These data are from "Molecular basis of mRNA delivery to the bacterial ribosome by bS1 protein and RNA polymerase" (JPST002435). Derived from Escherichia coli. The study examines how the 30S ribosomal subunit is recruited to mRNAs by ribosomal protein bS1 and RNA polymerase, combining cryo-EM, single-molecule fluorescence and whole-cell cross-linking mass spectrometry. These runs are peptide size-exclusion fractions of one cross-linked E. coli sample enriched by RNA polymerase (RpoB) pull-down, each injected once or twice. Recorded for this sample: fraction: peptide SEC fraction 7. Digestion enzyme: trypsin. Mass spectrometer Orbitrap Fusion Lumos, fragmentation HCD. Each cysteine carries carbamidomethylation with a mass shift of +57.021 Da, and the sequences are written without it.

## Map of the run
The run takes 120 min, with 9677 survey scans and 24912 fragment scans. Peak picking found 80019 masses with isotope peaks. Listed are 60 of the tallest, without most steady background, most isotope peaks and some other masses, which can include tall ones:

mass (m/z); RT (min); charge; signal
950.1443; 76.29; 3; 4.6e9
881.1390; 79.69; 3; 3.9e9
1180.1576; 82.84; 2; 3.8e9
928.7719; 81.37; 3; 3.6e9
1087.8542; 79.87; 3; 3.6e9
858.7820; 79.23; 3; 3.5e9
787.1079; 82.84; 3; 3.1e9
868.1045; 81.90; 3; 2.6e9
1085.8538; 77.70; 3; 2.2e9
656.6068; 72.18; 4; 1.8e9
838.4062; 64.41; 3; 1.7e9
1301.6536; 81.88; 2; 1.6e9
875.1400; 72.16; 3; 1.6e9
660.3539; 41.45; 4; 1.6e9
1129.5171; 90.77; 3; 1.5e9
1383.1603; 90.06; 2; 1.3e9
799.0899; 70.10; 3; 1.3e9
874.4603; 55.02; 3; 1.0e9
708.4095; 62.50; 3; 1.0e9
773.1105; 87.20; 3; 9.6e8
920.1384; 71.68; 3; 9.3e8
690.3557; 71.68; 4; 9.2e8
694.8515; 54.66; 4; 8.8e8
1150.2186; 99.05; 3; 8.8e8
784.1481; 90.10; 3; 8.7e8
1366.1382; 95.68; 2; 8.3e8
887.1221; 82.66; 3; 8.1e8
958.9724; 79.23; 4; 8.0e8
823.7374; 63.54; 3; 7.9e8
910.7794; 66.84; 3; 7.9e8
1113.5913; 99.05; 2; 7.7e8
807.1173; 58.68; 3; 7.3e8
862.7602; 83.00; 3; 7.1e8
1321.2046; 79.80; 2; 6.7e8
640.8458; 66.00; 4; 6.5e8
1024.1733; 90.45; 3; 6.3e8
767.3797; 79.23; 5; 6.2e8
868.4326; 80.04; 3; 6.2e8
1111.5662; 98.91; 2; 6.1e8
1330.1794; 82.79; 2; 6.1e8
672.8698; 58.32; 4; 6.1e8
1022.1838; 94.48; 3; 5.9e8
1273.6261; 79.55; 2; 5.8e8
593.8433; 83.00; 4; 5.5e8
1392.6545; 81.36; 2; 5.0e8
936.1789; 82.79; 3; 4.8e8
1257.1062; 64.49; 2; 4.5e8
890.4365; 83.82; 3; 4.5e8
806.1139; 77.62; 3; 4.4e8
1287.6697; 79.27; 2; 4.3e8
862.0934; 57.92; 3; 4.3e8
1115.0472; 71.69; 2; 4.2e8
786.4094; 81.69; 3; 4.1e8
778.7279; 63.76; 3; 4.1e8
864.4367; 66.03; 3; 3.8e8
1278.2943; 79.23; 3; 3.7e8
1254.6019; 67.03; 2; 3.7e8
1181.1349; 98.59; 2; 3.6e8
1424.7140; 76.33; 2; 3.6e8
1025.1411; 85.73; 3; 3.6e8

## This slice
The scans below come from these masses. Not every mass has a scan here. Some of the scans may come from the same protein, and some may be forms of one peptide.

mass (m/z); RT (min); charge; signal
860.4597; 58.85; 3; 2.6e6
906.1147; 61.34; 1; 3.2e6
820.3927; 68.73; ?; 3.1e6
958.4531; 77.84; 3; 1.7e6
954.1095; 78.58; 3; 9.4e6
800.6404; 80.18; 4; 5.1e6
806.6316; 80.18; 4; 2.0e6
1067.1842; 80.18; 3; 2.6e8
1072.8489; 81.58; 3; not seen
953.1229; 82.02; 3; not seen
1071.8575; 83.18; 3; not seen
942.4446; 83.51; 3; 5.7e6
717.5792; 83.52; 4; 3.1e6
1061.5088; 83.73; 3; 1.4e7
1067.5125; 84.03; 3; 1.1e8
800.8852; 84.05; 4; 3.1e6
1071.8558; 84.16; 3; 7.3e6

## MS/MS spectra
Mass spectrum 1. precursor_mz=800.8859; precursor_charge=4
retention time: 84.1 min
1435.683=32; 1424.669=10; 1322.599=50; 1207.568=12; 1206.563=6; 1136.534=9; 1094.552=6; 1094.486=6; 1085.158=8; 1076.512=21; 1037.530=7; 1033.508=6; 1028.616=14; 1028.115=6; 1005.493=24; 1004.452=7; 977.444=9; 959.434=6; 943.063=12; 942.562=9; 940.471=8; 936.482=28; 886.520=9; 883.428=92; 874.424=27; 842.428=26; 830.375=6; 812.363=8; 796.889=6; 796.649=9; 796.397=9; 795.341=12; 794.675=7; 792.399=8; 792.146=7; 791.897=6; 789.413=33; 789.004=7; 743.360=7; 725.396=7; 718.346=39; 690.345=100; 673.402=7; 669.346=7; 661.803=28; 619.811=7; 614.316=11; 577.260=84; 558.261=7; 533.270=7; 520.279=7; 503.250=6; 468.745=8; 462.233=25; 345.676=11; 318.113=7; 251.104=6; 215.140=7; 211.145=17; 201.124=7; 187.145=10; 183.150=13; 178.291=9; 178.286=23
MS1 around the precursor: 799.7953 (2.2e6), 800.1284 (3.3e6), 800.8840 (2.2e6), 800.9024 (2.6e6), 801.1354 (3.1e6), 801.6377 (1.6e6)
Best match: DIKEQEVYMGEIPLMTDNGTFVIN(deam)GTER (confidence 99%)
Ions assigned: y6 690.345; y16^2 883.428; y5 577.260; b11 1322.599; b12^2 718.346; y7 789.413; b12 1435.683; y8 936.482; b11^2 661.803; y16-H2O^2 874.424; b7 842.428; y4 462.233; b8 1005.493; IP internal 211.145; IP-CO internal 183.150; y6^2 345.676; b5 614.316; y13 1424.669; b9 1136.534; y8^2 468.745; b6 743.360; MGE internal 318.113; PLMTD internal 558.261; y9 1037.530; a2 201.124; b21^2 1206.563; y10 1094.552; b8^2 503.250

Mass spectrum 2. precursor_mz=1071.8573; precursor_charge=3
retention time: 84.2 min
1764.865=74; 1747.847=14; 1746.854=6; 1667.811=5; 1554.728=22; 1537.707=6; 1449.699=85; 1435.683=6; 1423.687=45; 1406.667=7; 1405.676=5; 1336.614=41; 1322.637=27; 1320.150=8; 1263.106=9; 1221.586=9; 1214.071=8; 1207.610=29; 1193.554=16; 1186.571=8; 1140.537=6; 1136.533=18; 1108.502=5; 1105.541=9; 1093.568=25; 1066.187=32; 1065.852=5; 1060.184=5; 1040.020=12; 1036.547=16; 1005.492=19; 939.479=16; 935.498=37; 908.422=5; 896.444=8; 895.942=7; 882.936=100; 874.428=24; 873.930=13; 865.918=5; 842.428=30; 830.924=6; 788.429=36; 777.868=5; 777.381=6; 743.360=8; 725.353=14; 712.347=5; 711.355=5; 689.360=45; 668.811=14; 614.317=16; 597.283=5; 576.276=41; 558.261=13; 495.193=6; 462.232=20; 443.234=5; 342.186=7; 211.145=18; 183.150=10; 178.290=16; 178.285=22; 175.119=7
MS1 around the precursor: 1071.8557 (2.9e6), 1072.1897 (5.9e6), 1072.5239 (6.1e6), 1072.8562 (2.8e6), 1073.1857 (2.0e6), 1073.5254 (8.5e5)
Compared with scan 1, this peptide measures about 13.04 Da heavier. Recurring here: scan 1's b5, b6, b7, b8, b9 and y4.
Best match: DIKEQEVYMGE(me)IPLMTDNGTFVINGTER (confidence 90%)
Ions assigned: y16^2 882.936; b12 1449.699; y16 1764.865; y6 689.360; y13 1423.687; b11 1336.614; y5 576.276; y8 935.498; y7 788.429; p-NH3^3 1066.187; b7 842.428; y11 1207.610; y12 1322.637; y10 1093.568; y16-NH3^2 874.428; y14 1554.728; y4 462.232; b8 1005.492; IP internal 211.145; b9 1136.533; y17^2 939.479; b10 1193.554; b5 614.317; y9 1036.547; b11^2 668.811; y16-NH3 1747.847; b12^2 725.353; y16-H2O^2 873.930; y5-H2O 558.261; IP-CO internal 183.150; b22^2 1263.106; b6 743.360; b15^2 isotope 896.444; y21^2 1186.571; PLM internal 342.186; b15^2 895.942; y13-NH3 1406.667; y1 175.119; YMGE(me) internal 495.193; y16-H2O 1746.854; y14-NH3 1537.707; y13-H2O 1405.676; p-H2O^3 1065.852; y15 1667.811; b10^2 597.283; y14^2 777.868; PLMT internal 443.234; y13^2 712.347

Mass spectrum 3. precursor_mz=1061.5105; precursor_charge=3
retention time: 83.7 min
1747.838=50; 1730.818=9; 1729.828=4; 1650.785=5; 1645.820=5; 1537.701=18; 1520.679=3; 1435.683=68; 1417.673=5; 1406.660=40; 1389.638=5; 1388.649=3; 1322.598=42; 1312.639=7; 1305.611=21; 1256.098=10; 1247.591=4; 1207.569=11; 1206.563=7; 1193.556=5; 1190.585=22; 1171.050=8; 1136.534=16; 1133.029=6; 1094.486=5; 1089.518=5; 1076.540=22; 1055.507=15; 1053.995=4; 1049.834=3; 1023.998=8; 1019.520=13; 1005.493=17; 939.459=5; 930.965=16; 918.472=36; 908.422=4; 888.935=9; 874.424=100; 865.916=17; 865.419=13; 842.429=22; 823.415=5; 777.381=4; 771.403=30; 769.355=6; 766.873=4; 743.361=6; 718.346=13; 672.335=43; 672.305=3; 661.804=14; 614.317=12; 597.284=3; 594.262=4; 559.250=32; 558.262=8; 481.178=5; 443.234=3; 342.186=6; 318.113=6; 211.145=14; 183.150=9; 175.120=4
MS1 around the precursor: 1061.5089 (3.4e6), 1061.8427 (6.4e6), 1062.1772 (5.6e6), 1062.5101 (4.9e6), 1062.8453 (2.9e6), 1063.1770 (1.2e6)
Compared with scan 1, the neutral mass is about 18.00 Da lighter. Shared peaks include scan 1's b7, b8, b9, b11, b11^2, b12, b12^2 and b21^2. Moved by the same mass: scan 1's y5 to 559.250, y6 to 672.335, y7 to 771.403, y8 to 918.472, y9 to 1019.520.
Best match: DIKEQEVYMGEIPLMTDNGTFVIN(-nh3)GTER (confidence 60%); or other (confidence 40%)
Ions assigned: y16^2 874.424; b12 1435.683; y16 1747.838; y6 672.335; b11 1322.598; y13 1406.660; y8 918.472; y5 559.250; y7 771.403; y10 1076.540; b7 842.429; y11 1190.585; y12 1305.611; y14 1537.701; b8 1005.493; y16-NH3^2 865.916; y17^2 930.965; b9 1136.534; p-H2O^3 1055.507; IP internal 211.145; b11^2 661.804; y9 1019.520; y16-H2O^2 865.419; b12^2 718.346; b5 614.317; b22^2 1256.098; IP-CO internal 183.150; y16-NH3 1730.818; b15^2 888.935; y21^2 1171.050; PLMTD internal 558.262; y19^2 1023.998; b23^2 1312.639; b21^2 1206.563; b6 743.361; b20^2 1133.029; MGE internal 318.113; y14^2 769.355; PLM internal 342.186; YMGE internal 481.178; b14 1645.820; y20^2 1089.518; b16^2 939.459; b10 1193.556; b14^2 823.415; y15 1650.785; b12-H2O 1417.673; y16-H2O 1729.828; b13^2 766.873; y1 175.120; b18^2 1053.995; b22-NH3^2 1247.591; b10^2 597.284; y13-H2O 1388.649; PLMTDN internal 672.305; PLMT internal 443.234; y14-NH3 1520.679

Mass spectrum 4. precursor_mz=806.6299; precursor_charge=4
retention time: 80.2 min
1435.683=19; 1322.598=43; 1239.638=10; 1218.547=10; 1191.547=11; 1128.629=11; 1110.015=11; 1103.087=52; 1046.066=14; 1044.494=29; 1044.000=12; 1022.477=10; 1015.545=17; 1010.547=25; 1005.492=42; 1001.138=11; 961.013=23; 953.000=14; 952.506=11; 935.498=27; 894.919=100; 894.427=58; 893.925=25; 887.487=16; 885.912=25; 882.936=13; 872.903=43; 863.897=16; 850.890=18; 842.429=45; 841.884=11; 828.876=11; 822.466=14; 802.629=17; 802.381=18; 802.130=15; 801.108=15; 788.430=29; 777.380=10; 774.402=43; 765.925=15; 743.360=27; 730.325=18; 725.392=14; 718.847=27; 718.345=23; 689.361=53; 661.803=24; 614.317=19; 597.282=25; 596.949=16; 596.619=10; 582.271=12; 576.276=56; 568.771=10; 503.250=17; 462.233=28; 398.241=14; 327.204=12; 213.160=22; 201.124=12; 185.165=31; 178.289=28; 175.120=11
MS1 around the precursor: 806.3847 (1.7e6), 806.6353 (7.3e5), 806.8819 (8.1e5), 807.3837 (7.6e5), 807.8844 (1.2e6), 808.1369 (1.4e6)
Against scan 2, the neutral mass is about 9.94 Da heavier. Shared peaks include that scan's b8, b10^2, y1, y4, y5, y6, y7 and y8. Moved by the same mass, divided by the ion's charge: that scan's y21^2 to 1191.547.
Best match: DIKEQEVYMGEIPLMTDNGTFVINGTER, carrying an aluminium ion in place of three protons (+23.958 Da) at an undetermined site (confidence 90%)
Ions assigned: y16^2 894.919; y5 576.276; y6 689.361; b7 842.429; b11 1322.598; b8 1005.492; VI-CO internal 185.165; y19^2 1044.494; y7 788.430; y4 462.233; b12^2 isotope 718.847; y8 935.498; b6 743.360; y16-H2O^2 885.912; b10^2 597.282; b11^2 661.803; b12^2 718.345; VI internal 213.160; b12 1435.683; b5 614.317; p-NH3^4 802.381; b8^2 503.250; p-NH3^4 isotope 802.629; p-H2O^4 802.130; a2 201.124; VIN internal 327.204; y1 175.120; y20^2 1110.015; y21^2 1191.547; b21^2 1218.547; b9^2 568.771

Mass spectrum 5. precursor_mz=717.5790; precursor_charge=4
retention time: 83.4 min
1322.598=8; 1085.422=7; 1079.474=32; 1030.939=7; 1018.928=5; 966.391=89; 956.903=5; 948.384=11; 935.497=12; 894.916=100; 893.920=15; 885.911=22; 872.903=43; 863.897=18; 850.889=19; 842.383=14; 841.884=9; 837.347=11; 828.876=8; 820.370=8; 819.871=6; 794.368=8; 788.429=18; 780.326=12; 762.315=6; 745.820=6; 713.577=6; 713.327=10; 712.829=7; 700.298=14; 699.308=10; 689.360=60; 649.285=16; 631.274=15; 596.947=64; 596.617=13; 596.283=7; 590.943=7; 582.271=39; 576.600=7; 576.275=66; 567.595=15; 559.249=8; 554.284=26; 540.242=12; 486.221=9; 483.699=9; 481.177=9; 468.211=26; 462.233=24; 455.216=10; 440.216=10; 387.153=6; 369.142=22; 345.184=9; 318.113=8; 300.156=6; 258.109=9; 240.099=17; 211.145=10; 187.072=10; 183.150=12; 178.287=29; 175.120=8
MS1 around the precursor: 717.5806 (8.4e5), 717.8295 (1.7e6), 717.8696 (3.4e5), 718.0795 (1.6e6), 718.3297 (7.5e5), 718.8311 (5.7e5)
Compared with scan 4, the neutral mass is about 356.20 Da lighter. Shared peaks include that scan's y1, y4, y5, y6, y7, y8 and y16^2. Moved by the same mass: that scan's b5 to 258.109 (b2 here), b6 to 387.153 (b3 here), b7 to 486.221 (b4 here), b8 to 649.285 (b5 here), b11 to 966.391 (b8 here).
Best match: EQEVYMGEIPLMTDNGTFVINGTER + an aluminium ion in place of three protons (+23.958 Da) (site open) (confidence 90%)
Ions assigned: y16^2 894.916; b8 966.391; y5 576.275; y6 689.360; b9 1079.474; b4-H2O 468.211; y4 462.233; b3-H2O 369.142; y16-H2O^2 885.911; y7 788.429; b2-H2O 240.099; b5 649.285; b5-H2O 631.274; IP-CO internal 183.150; b6 780.326; y8 935.497; b7 837.347; b8-H2O 948.384; p-NH3^4 713.327; IP internal 211.145; GE internal 187.072; b4 486.221; YMGE internal 481.177; y6^2 345.184; b2 258.109; y5-NH3 559.249; MGE internal 318.113; y1 175.120; p-NH3^4 isotope 713.577; GEI internal 300.156; b6-H2O 762.315; b3 387.153

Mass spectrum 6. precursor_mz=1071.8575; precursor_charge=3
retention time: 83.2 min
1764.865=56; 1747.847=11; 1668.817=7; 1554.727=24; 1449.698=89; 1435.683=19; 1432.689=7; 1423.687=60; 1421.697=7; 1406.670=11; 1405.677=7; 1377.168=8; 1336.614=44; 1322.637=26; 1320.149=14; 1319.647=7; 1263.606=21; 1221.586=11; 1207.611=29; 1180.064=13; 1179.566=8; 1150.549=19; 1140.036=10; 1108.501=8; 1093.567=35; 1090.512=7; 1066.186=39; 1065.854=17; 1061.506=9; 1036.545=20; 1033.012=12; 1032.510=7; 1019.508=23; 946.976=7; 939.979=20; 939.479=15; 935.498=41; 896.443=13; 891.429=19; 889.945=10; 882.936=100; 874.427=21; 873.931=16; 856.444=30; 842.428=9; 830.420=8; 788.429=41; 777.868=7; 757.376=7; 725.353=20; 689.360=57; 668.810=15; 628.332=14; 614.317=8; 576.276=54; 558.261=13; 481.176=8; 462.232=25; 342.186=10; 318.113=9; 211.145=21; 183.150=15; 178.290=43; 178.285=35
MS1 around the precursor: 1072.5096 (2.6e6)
Best match: DIKE(me)QEVYMGEIPLMTDNGTFVINGTER (confidence 40%); or DIKEQE(me)VYMGEIPLMTDNGTFVINGTER (confidence 25%); or D(me)IKEQEVYMGEIPLMTDNGTFVINGTER (confidence 15%); or DIK(me)EQEVYMGEIPLMTDNGTFVINGTER (confidence 5%)
Ions assigned, taking the likeliest candidate: y16^2 882.936; b12 1449.698; y13 1423.687; y6 689.360; y16 1764.865; y5 576.276; b11 1336.614; y8 935.498; y7 788.429; p-NH3^3 1066.186; y10 1093.567; b7 856.444; y11 1207.611; y12 1322.637; y4 462.232; y14 1554.727; b8 1019.508; y16-NH3^2 874.427; IP internal 211.145; b12^2 725.353; y9 1036.545; y17^2 isotope 939.979; b9 1150.549; p-H2O^3 1065.854; y16-H2O^2 873.931; b11^2 668.810; IP-CO internal 183.150; y17^2 939.479; b5 628.332; b23^2 isotope 1320.149; y21^2 isotope 1180.064; y5-H2O 558.261; y19^2 isotope 1033.012; y16-NH3 1747.847; y13-NH3 1406.670; PLM internal 342.186; b20^2 1140.036; MGE internal 318.113; b14^2 830.420; y21^2 1179.566; YMGE internal 481.176; y13-H2O 1405.677; y19^2 1032.510; a12 1421.697; b6 757.376; b23^2 1319.647; y14^2 777.868

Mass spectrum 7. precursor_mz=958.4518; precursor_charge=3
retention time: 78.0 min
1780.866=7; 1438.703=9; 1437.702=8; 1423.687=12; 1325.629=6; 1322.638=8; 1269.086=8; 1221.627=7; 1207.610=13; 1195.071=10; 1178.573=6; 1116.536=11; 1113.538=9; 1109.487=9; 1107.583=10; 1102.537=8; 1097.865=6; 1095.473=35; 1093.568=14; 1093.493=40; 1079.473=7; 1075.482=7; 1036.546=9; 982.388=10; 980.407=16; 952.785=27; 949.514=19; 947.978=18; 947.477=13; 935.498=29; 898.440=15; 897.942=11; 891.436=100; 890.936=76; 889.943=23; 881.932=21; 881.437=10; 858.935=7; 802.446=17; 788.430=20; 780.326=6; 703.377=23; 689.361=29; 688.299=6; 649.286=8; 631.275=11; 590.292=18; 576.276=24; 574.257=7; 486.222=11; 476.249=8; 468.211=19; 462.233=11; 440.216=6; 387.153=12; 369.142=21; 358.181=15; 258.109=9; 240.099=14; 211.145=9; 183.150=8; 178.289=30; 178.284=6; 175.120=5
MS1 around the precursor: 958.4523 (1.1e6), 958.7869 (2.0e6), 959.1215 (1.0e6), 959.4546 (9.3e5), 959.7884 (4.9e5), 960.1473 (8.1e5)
Against scan 2, the neutral mass is about 340.22 Da lighter. Recurring here: that scan's y6, y7, y8, y9, y10, y11, y12 and y13.
Best match: EQEVYMGE(me)IPLM(ox)TDNGTFVINGTER (confidence 85%); or other (confidence 15%)
Ions assigned: y16^2 isotope 891.436; y16^2 890.936; b9 1093.493; y8 935.498; y6 689.361; p-NH3^3 952.785; y5 576.276; y16-H2O^2 881.932; b3-H2O 369.142; y7 788.430; b4-H2O 468.211; y17^2 isotope 947.978; b8 980.407; PLM(ox) internal 358.181; y10 1093.568; b2-H2O 240.099; y17^2 947.477; y11 1207.610; y13 1423.687; b3 387.153; y4 462.233; b5-H2O 631.275; b4 486.222; y9 1036.546; b2 258.109; IP internal 211.145; y12 1322.638; b5 649.286; IP-CO internal 183.150; y16 1780.866; b9-H2O 1075.482; PLM(ox)TD internal 574.257; y16-CH4SO^2 858.935; b6 780.326; PLM(ox)TDN internal 688.299; y1 175.120

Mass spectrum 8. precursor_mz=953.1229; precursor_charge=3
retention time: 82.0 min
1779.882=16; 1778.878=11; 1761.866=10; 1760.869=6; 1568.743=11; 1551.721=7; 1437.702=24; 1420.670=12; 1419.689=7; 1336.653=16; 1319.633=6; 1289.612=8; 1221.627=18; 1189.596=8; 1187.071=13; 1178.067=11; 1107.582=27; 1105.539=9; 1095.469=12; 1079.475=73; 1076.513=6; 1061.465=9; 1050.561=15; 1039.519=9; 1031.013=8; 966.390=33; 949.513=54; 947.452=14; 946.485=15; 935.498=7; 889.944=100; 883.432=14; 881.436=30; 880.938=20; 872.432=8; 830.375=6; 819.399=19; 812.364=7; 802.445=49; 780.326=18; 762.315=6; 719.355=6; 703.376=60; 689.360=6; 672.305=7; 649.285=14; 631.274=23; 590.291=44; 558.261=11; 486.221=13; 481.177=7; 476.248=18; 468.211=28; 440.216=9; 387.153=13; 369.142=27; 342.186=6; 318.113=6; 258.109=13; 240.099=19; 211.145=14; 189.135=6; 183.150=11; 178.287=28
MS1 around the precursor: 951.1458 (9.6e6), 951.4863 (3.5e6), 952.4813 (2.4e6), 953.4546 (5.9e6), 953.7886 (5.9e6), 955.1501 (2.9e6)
Relative to scan 7, the neutral mass is about 15.99 Da lighter. Shared peaks include scan 7's b2, b3, b4, b5 and b6.
Best match: EQEVYMGEIPLMTDNGTFVINGTE(me)R (confidence 50%); or EQEVYMGEIPLMTDNGTFVINGTER(me) (confidence 35%)
Ions assigned, taking the likeliest candidate: y16^2 889.944; b9 1079.475; y6 703.376; y8 949.513; y7 802.445; y5 590.291; b8 966.390; y16-NH3^2 881.436; b4-H2O 468.211; b3-H2O 369.142; y10 1107.582; y13 1437.702; b5-H2O 631.274; y16-H2O^2 880.938; b2-H2O 240.099; y4 476.248; y11 1221.627; b6 780.326; y12 1336.653; y16 isotope 1779.882; y9 1050.561; y17^2 946.485; IP internal 211.145; b5 649.285; p-NH3^3 947.452; b3 387.153; b4 486.221; b2 258.109; y14 1568.743; y16 1778.878; PLMTD internal 558.261; y21-NH3^2 1178.067; IP-CO internal 183.150; y16-NH3 1761.866; b9-H2O 1061.465; y19^2 1039.519; y19-NH3^2 1031.013; b11 1289.612; y14-NH3 1551.721; PLMTDN internal 672.305; YMGE internal 481.177; y13-H2O 1419.689; y12-NH3 1319.633; MGE internal 318.113; PLM internal 342.186; y13^2 719.355; y16-H2O 1760.869; b6-H2O 762.315

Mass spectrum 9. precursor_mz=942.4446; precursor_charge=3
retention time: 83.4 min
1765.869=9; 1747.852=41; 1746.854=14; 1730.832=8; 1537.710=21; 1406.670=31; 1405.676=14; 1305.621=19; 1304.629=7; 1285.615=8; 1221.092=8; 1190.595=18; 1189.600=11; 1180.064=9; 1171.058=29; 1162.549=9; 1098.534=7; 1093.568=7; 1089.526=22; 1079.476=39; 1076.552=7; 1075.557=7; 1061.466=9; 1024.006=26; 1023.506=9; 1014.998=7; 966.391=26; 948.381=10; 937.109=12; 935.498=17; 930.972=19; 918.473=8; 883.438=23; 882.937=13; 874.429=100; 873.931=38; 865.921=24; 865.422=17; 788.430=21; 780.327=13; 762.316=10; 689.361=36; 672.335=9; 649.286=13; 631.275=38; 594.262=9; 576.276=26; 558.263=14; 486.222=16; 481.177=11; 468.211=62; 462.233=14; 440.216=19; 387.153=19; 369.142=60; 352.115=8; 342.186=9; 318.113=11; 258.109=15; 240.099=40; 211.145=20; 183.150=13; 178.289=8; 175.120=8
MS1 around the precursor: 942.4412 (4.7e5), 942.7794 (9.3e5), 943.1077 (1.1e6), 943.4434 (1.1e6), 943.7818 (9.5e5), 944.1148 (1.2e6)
Relative to scan 5, this peptide measures about 41.97 Da lighter. The peaks in common include that scan's b8, b9, y1, y4, y5, y6, y7 and y8. Moved by the same mass, divided by the ion's charge: that scan's y16^2 to 873.931.
Best match: EQEVYMGEIPLMTD(-h2o)NGTFVINGTER (confidence 55%); or EQEVYMGEIPLMTDNGT(-h2o)FVINGTER (confidence 15%); or EQEVYMGEIPLMT(-h2o)DNGTFVINGTER (confidence 10%); or other (confidence 20%)
Ions assigned, taking the likeliest candidate: b4-H2O 468.211; b3-H2O 369.142; b2-H2O 240.099; b9 1079.476; y16^2 873.931; b5-H2O 631.275; y6 689.361; y5 576.276; b8 966.391; y16-NH3^2 isotope 865.921; y7 788.430; IP internal 211.145; b3 387.153; y11-NH3 1190.595; y16-NH3^2 865.422; y8 935.498; b4 486.222; b2 258.109; y5-H2O 558.263; y4 462.233; y13 1405.676; y16 1746.854; b6 780.327; b5 649.286; IP-CO internal 183.150; YMGE internal 481.177; MGE internal 318.113; y11-H2O 1189.600; b6-H2O 762.316; b8-H2O 948.381; b9-H2O 1061.466; y6-NH3 672.335; PLM internal 342.186; y19^2 1023.506; y8-NH3 918.473; y1 175.120; y10-H2O isotope 1076.552; y10-H2O 1075.557; y10 1093.568; y12 1304.629; y19-NH3^2 1014.998

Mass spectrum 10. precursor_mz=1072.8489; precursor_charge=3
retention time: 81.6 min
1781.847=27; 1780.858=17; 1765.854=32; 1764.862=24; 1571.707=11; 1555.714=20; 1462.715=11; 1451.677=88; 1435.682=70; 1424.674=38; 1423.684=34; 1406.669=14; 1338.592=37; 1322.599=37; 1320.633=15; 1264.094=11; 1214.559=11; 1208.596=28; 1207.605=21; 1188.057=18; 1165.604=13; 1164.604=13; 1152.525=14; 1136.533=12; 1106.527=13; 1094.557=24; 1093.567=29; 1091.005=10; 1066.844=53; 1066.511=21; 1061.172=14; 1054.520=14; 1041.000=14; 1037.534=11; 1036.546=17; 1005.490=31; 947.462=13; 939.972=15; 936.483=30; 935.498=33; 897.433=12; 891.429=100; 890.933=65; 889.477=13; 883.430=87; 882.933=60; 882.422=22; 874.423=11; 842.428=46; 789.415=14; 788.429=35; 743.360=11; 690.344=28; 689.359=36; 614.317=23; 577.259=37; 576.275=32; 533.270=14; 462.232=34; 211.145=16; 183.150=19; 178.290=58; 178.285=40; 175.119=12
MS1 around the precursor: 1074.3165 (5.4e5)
Relative to scan 1, the neutral mass is about 16.01 Da heavier. Recurring here: that scan's y5, y6, y7, y8, y9, y10, y13 and y16^2. Shifted by that mass, divided by the ion's charge: scan 1's b9 to 1152.525, b11 to 1338.592, b12 to 1451.677, b21^2 to 1214.559.
Best match: DIKEQEVYM(ox)GEIPLMTDNGTFVIN(deam)GTER (confidence 65%); or DIKEQEVYMGEIPLM(ox)TDN(deam)GTFVINGTER (confidence 15%); or DIKEQEVYMGEIPLM(ox)TDNGTFVIN(deam)GTER (confidence 15%)
Ions assigned, taking the likeliest candidate: b12 1451.677; y16^2 883.430; p-H2O^3 1066.844; b7 842.428; y13 1424.674; b11 1338.592; y5 577.259; a12 1423.684; y4 462.232; y16 1765.854; b8 1005.490; y8 936.483; y11 1208.596; y6 690.344; y10 1094.557; b5 614.317; y14 1555.714; IP-CO internal 183.150; y21^2 1188.057; IP internal 211.145; b23^2 1320.633; y17^2 939.972; b25^2 1406.669; y7 789.415; b9 1152.525; b16^2 947.462; y20^2 1106.527; y1 175.119; b22^2 1264.094; y16-H2O^2 874.423; b6 743.360; b21^2 1214.559; y9 1037.534

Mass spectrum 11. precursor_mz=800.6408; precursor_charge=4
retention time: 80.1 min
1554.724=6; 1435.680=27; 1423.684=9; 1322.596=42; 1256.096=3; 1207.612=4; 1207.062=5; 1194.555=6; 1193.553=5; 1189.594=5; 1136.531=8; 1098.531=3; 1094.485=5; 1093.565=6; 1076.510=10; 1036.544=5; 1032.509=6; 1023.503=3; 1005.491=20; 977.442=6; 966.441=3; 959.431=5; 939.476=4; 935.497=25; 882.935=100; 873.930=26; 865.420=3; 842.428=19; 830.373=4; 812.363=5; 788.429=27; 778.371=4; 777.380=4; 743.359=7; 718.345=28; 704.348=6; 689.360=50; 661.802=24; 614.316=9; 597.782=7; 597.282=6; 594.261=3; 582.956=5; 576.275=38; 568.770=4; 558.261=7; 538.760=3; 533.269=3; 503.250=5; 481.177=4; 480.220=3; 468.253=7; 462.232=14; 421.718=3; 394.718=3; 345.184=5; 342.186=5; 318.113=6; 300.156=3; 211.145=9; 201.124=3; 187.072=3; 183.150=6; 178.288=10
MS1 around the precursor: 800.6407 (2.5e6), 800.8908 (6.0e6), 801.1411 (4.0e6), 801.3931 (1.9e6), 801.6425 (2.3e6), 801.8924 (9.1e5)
Relative to scan 1, the neutral mass is about 0.98 Da lighter. Shared peaks include scan 1's b8, b8^2, b9, b11, b11^2, b12, b12^2 and y4. Moved by the same mass, divided by the ion's charge: scan 1's y5 to 576.275, y6 to 689.360, y6^2 to 345.184, y7 to 788.429, y8 to 935.497.
Best match: DIKEQEVYMGEIPLMTDNGTFVINGTER (confidence 99%)
Ions assigned: y16^2 882.935; y6 689.360; b11 1322.596; y5 576.275; b12^2 718.345; y7 788.429; b12 1435.680; y16-H2O^2 873.930; y8 935.497; b11^2 661.802; b8 1005.491; b7 842.428; y4 462.232; b5 614.316; IP internal 211.145; y13 1423.684; b9 1136.531; y5-H2O 558.261; y8^2 468.253; b10^2 isotope 597.782; b6 743.359; y19^2 1032.509; b10^2 597.282; IP-CO internal 183.150; y10 1093.565; b10 isotope 1194.555; y14 1554.724; MGE internal 318.113; y11-H2O 1189.594; b8^2 503.250; y9 1036.544; b10 1193.553; y6^2 345.184; PLM internal 342.186; b9^2 568.770; YMGE internal 481.177; y17^2 939.476; y11 1207.612; GE internal 187.072; b7^2 421.718; a2 201.124; GEI internal 300.156; b22^2 1256.096; y7^2 394.718; y19-H2O^2 1023.503

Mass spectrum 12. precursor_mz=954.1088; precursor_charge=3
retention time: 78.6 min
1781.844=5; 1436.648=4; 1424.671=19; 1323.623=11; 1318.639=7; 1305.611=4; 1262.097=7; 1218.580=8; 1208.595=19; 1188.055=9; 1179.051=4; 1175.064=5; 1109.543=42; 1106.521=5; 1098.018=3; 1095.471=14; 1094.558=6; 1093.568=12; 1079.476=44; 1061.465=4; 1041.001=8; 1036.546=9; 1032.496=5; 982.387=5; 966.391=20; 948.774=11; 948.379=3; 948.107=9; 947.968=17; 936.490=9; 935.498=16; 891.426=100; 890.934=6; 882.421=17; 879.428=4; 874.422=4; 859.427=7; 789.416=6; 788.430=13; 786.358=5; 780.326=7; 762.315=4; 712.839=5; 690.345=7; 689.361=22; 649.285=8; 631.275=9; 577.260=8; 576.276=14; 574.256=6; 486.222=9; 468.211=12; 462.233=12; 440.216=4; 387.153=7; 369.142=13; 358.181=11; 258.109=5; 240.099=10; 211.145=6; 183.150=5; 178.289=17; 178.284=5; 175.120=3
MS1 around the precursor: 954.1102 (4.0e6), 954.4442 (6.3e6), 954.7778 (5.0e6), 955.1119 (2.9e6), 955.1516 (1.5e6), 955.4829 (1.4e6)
Against scan 7, this peptide measures about 13.03 Da lighter. The peaks in common include scan 7's y1, y4, y5, y6, y7, y8, y9 and y10.
Best match: EQEVYMGEIPLM(ox)TDN(deam)GTFVINGTER (confidence 98%)
Ions assigned: y16^2 891.426; b9 1079.476; y6 689.361; b8 966.391; y11 1208.595; y13 1424.671; y16-H2O^2 882.421; y17^2 947.968; y8 935.498; y5 576.276; y7 788.430; b3-H2O 369.142; y10 1093.568; y4 462.233; b4-H2O 468.211; y12 1323.623; PLM(ox) internal 358.181; b2-H2O 240.099; b4 486.222; b5-H2O 631.275; y9 1036.546; y21^2 1188.055; p-H2O^3 948.107; y19^2 1041.001; b5 649.285; b6 780.326; b3 387.153; y16-CH4SO^2 859.427; IP internal 211.145; PLM(ox)TD internal 574.256; y19-NH3^2 1032.496; b2 258.109; y16 1781.844; y13^2 712.839; y14^2 786.358; IP-CO internal 183.150; y20^2 1106.521; b12 1436.648; b9-H2O 1061.465; y21-H2O^2 1179.051; y12-H2O 1305.611; b6-H2O 762.315; b8-H2O 948.379; y1 175.120; y20-NH3^2 1098.018

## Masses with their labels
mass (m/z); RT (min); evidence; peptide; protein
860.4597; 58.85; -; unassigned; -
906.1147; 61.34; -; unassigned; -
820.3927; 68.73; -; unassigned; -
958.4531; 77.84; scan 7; EQEVYMGE(me)IPLM(ox)TDNGTFVINGTER; rpoB
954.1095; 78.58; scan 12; EQEVYMGEIPLM(ox)TDN(deam)GTFVINGTER; rpoB
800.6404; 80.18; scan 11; DIKEQEVYMGEIPLMTDNGTFVINGTER; rpoB
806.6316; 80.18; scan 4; DIKEQEVYMGEIPLMTDNGTFVINGTER and an aluminium ion in place of three protons (+23.958 Da), position not fixed by the fragments; rpoB
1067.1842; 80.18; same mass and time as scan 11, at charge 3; DIKEQEVYMGEIPLMTDNGTFVINGTER; rpoB
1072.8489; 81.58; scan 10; DIKEQEVYM(ox)GEIPLMTDNGTFVIN(deam)GTER (site uncertain); rpoB
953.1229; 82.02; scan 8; EQEVYMGEIPLMTDNGTFVINGTE(me)R (site uncertain); rpoB
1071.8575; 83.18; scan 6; DIKE(me)QEVYMGEIPLMTDNGTFVINGTER (site uncertain); rpoB
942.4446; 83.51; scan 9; EQEVYMGEIPLMTD(-h2o)NGTFVINGTER (site uncertain); rpoB
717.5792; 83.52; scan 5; EQEVYMGEIPLMTDNGTFVINGTER plus an aluminium ion in place of three protons (+23.958 Da), site not determined; rpoB
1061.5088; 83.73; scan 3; DIKEQEVYMGEIPLMTDNGTFVIN(-nh3)GTER (uncertain); rpoB, if the peptide is right
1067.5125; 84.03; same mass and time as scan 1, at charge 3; DIKEQEVYMGEIPLMTDNGTFVIN(deam)GTER; rpoB
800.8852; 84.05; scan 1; DIKEQEVYMGEIPLMTDNGTFVIN(deam)GTER; rpoB
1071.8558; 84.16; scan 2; DIKEQEVYMGE(me)IPLMTDNGTFVINGTER; rpoB

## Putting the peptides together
- Scans 1, 2, 4, 5, 6, 7, 8, 9, 10, 11 and 12: 2 peptides of DNA-directed RNA polymerase subunit beta (rpoB, P0A8V4). These scans cover residues 116-143 of its 1342 residues. Scan 3 may belong here too.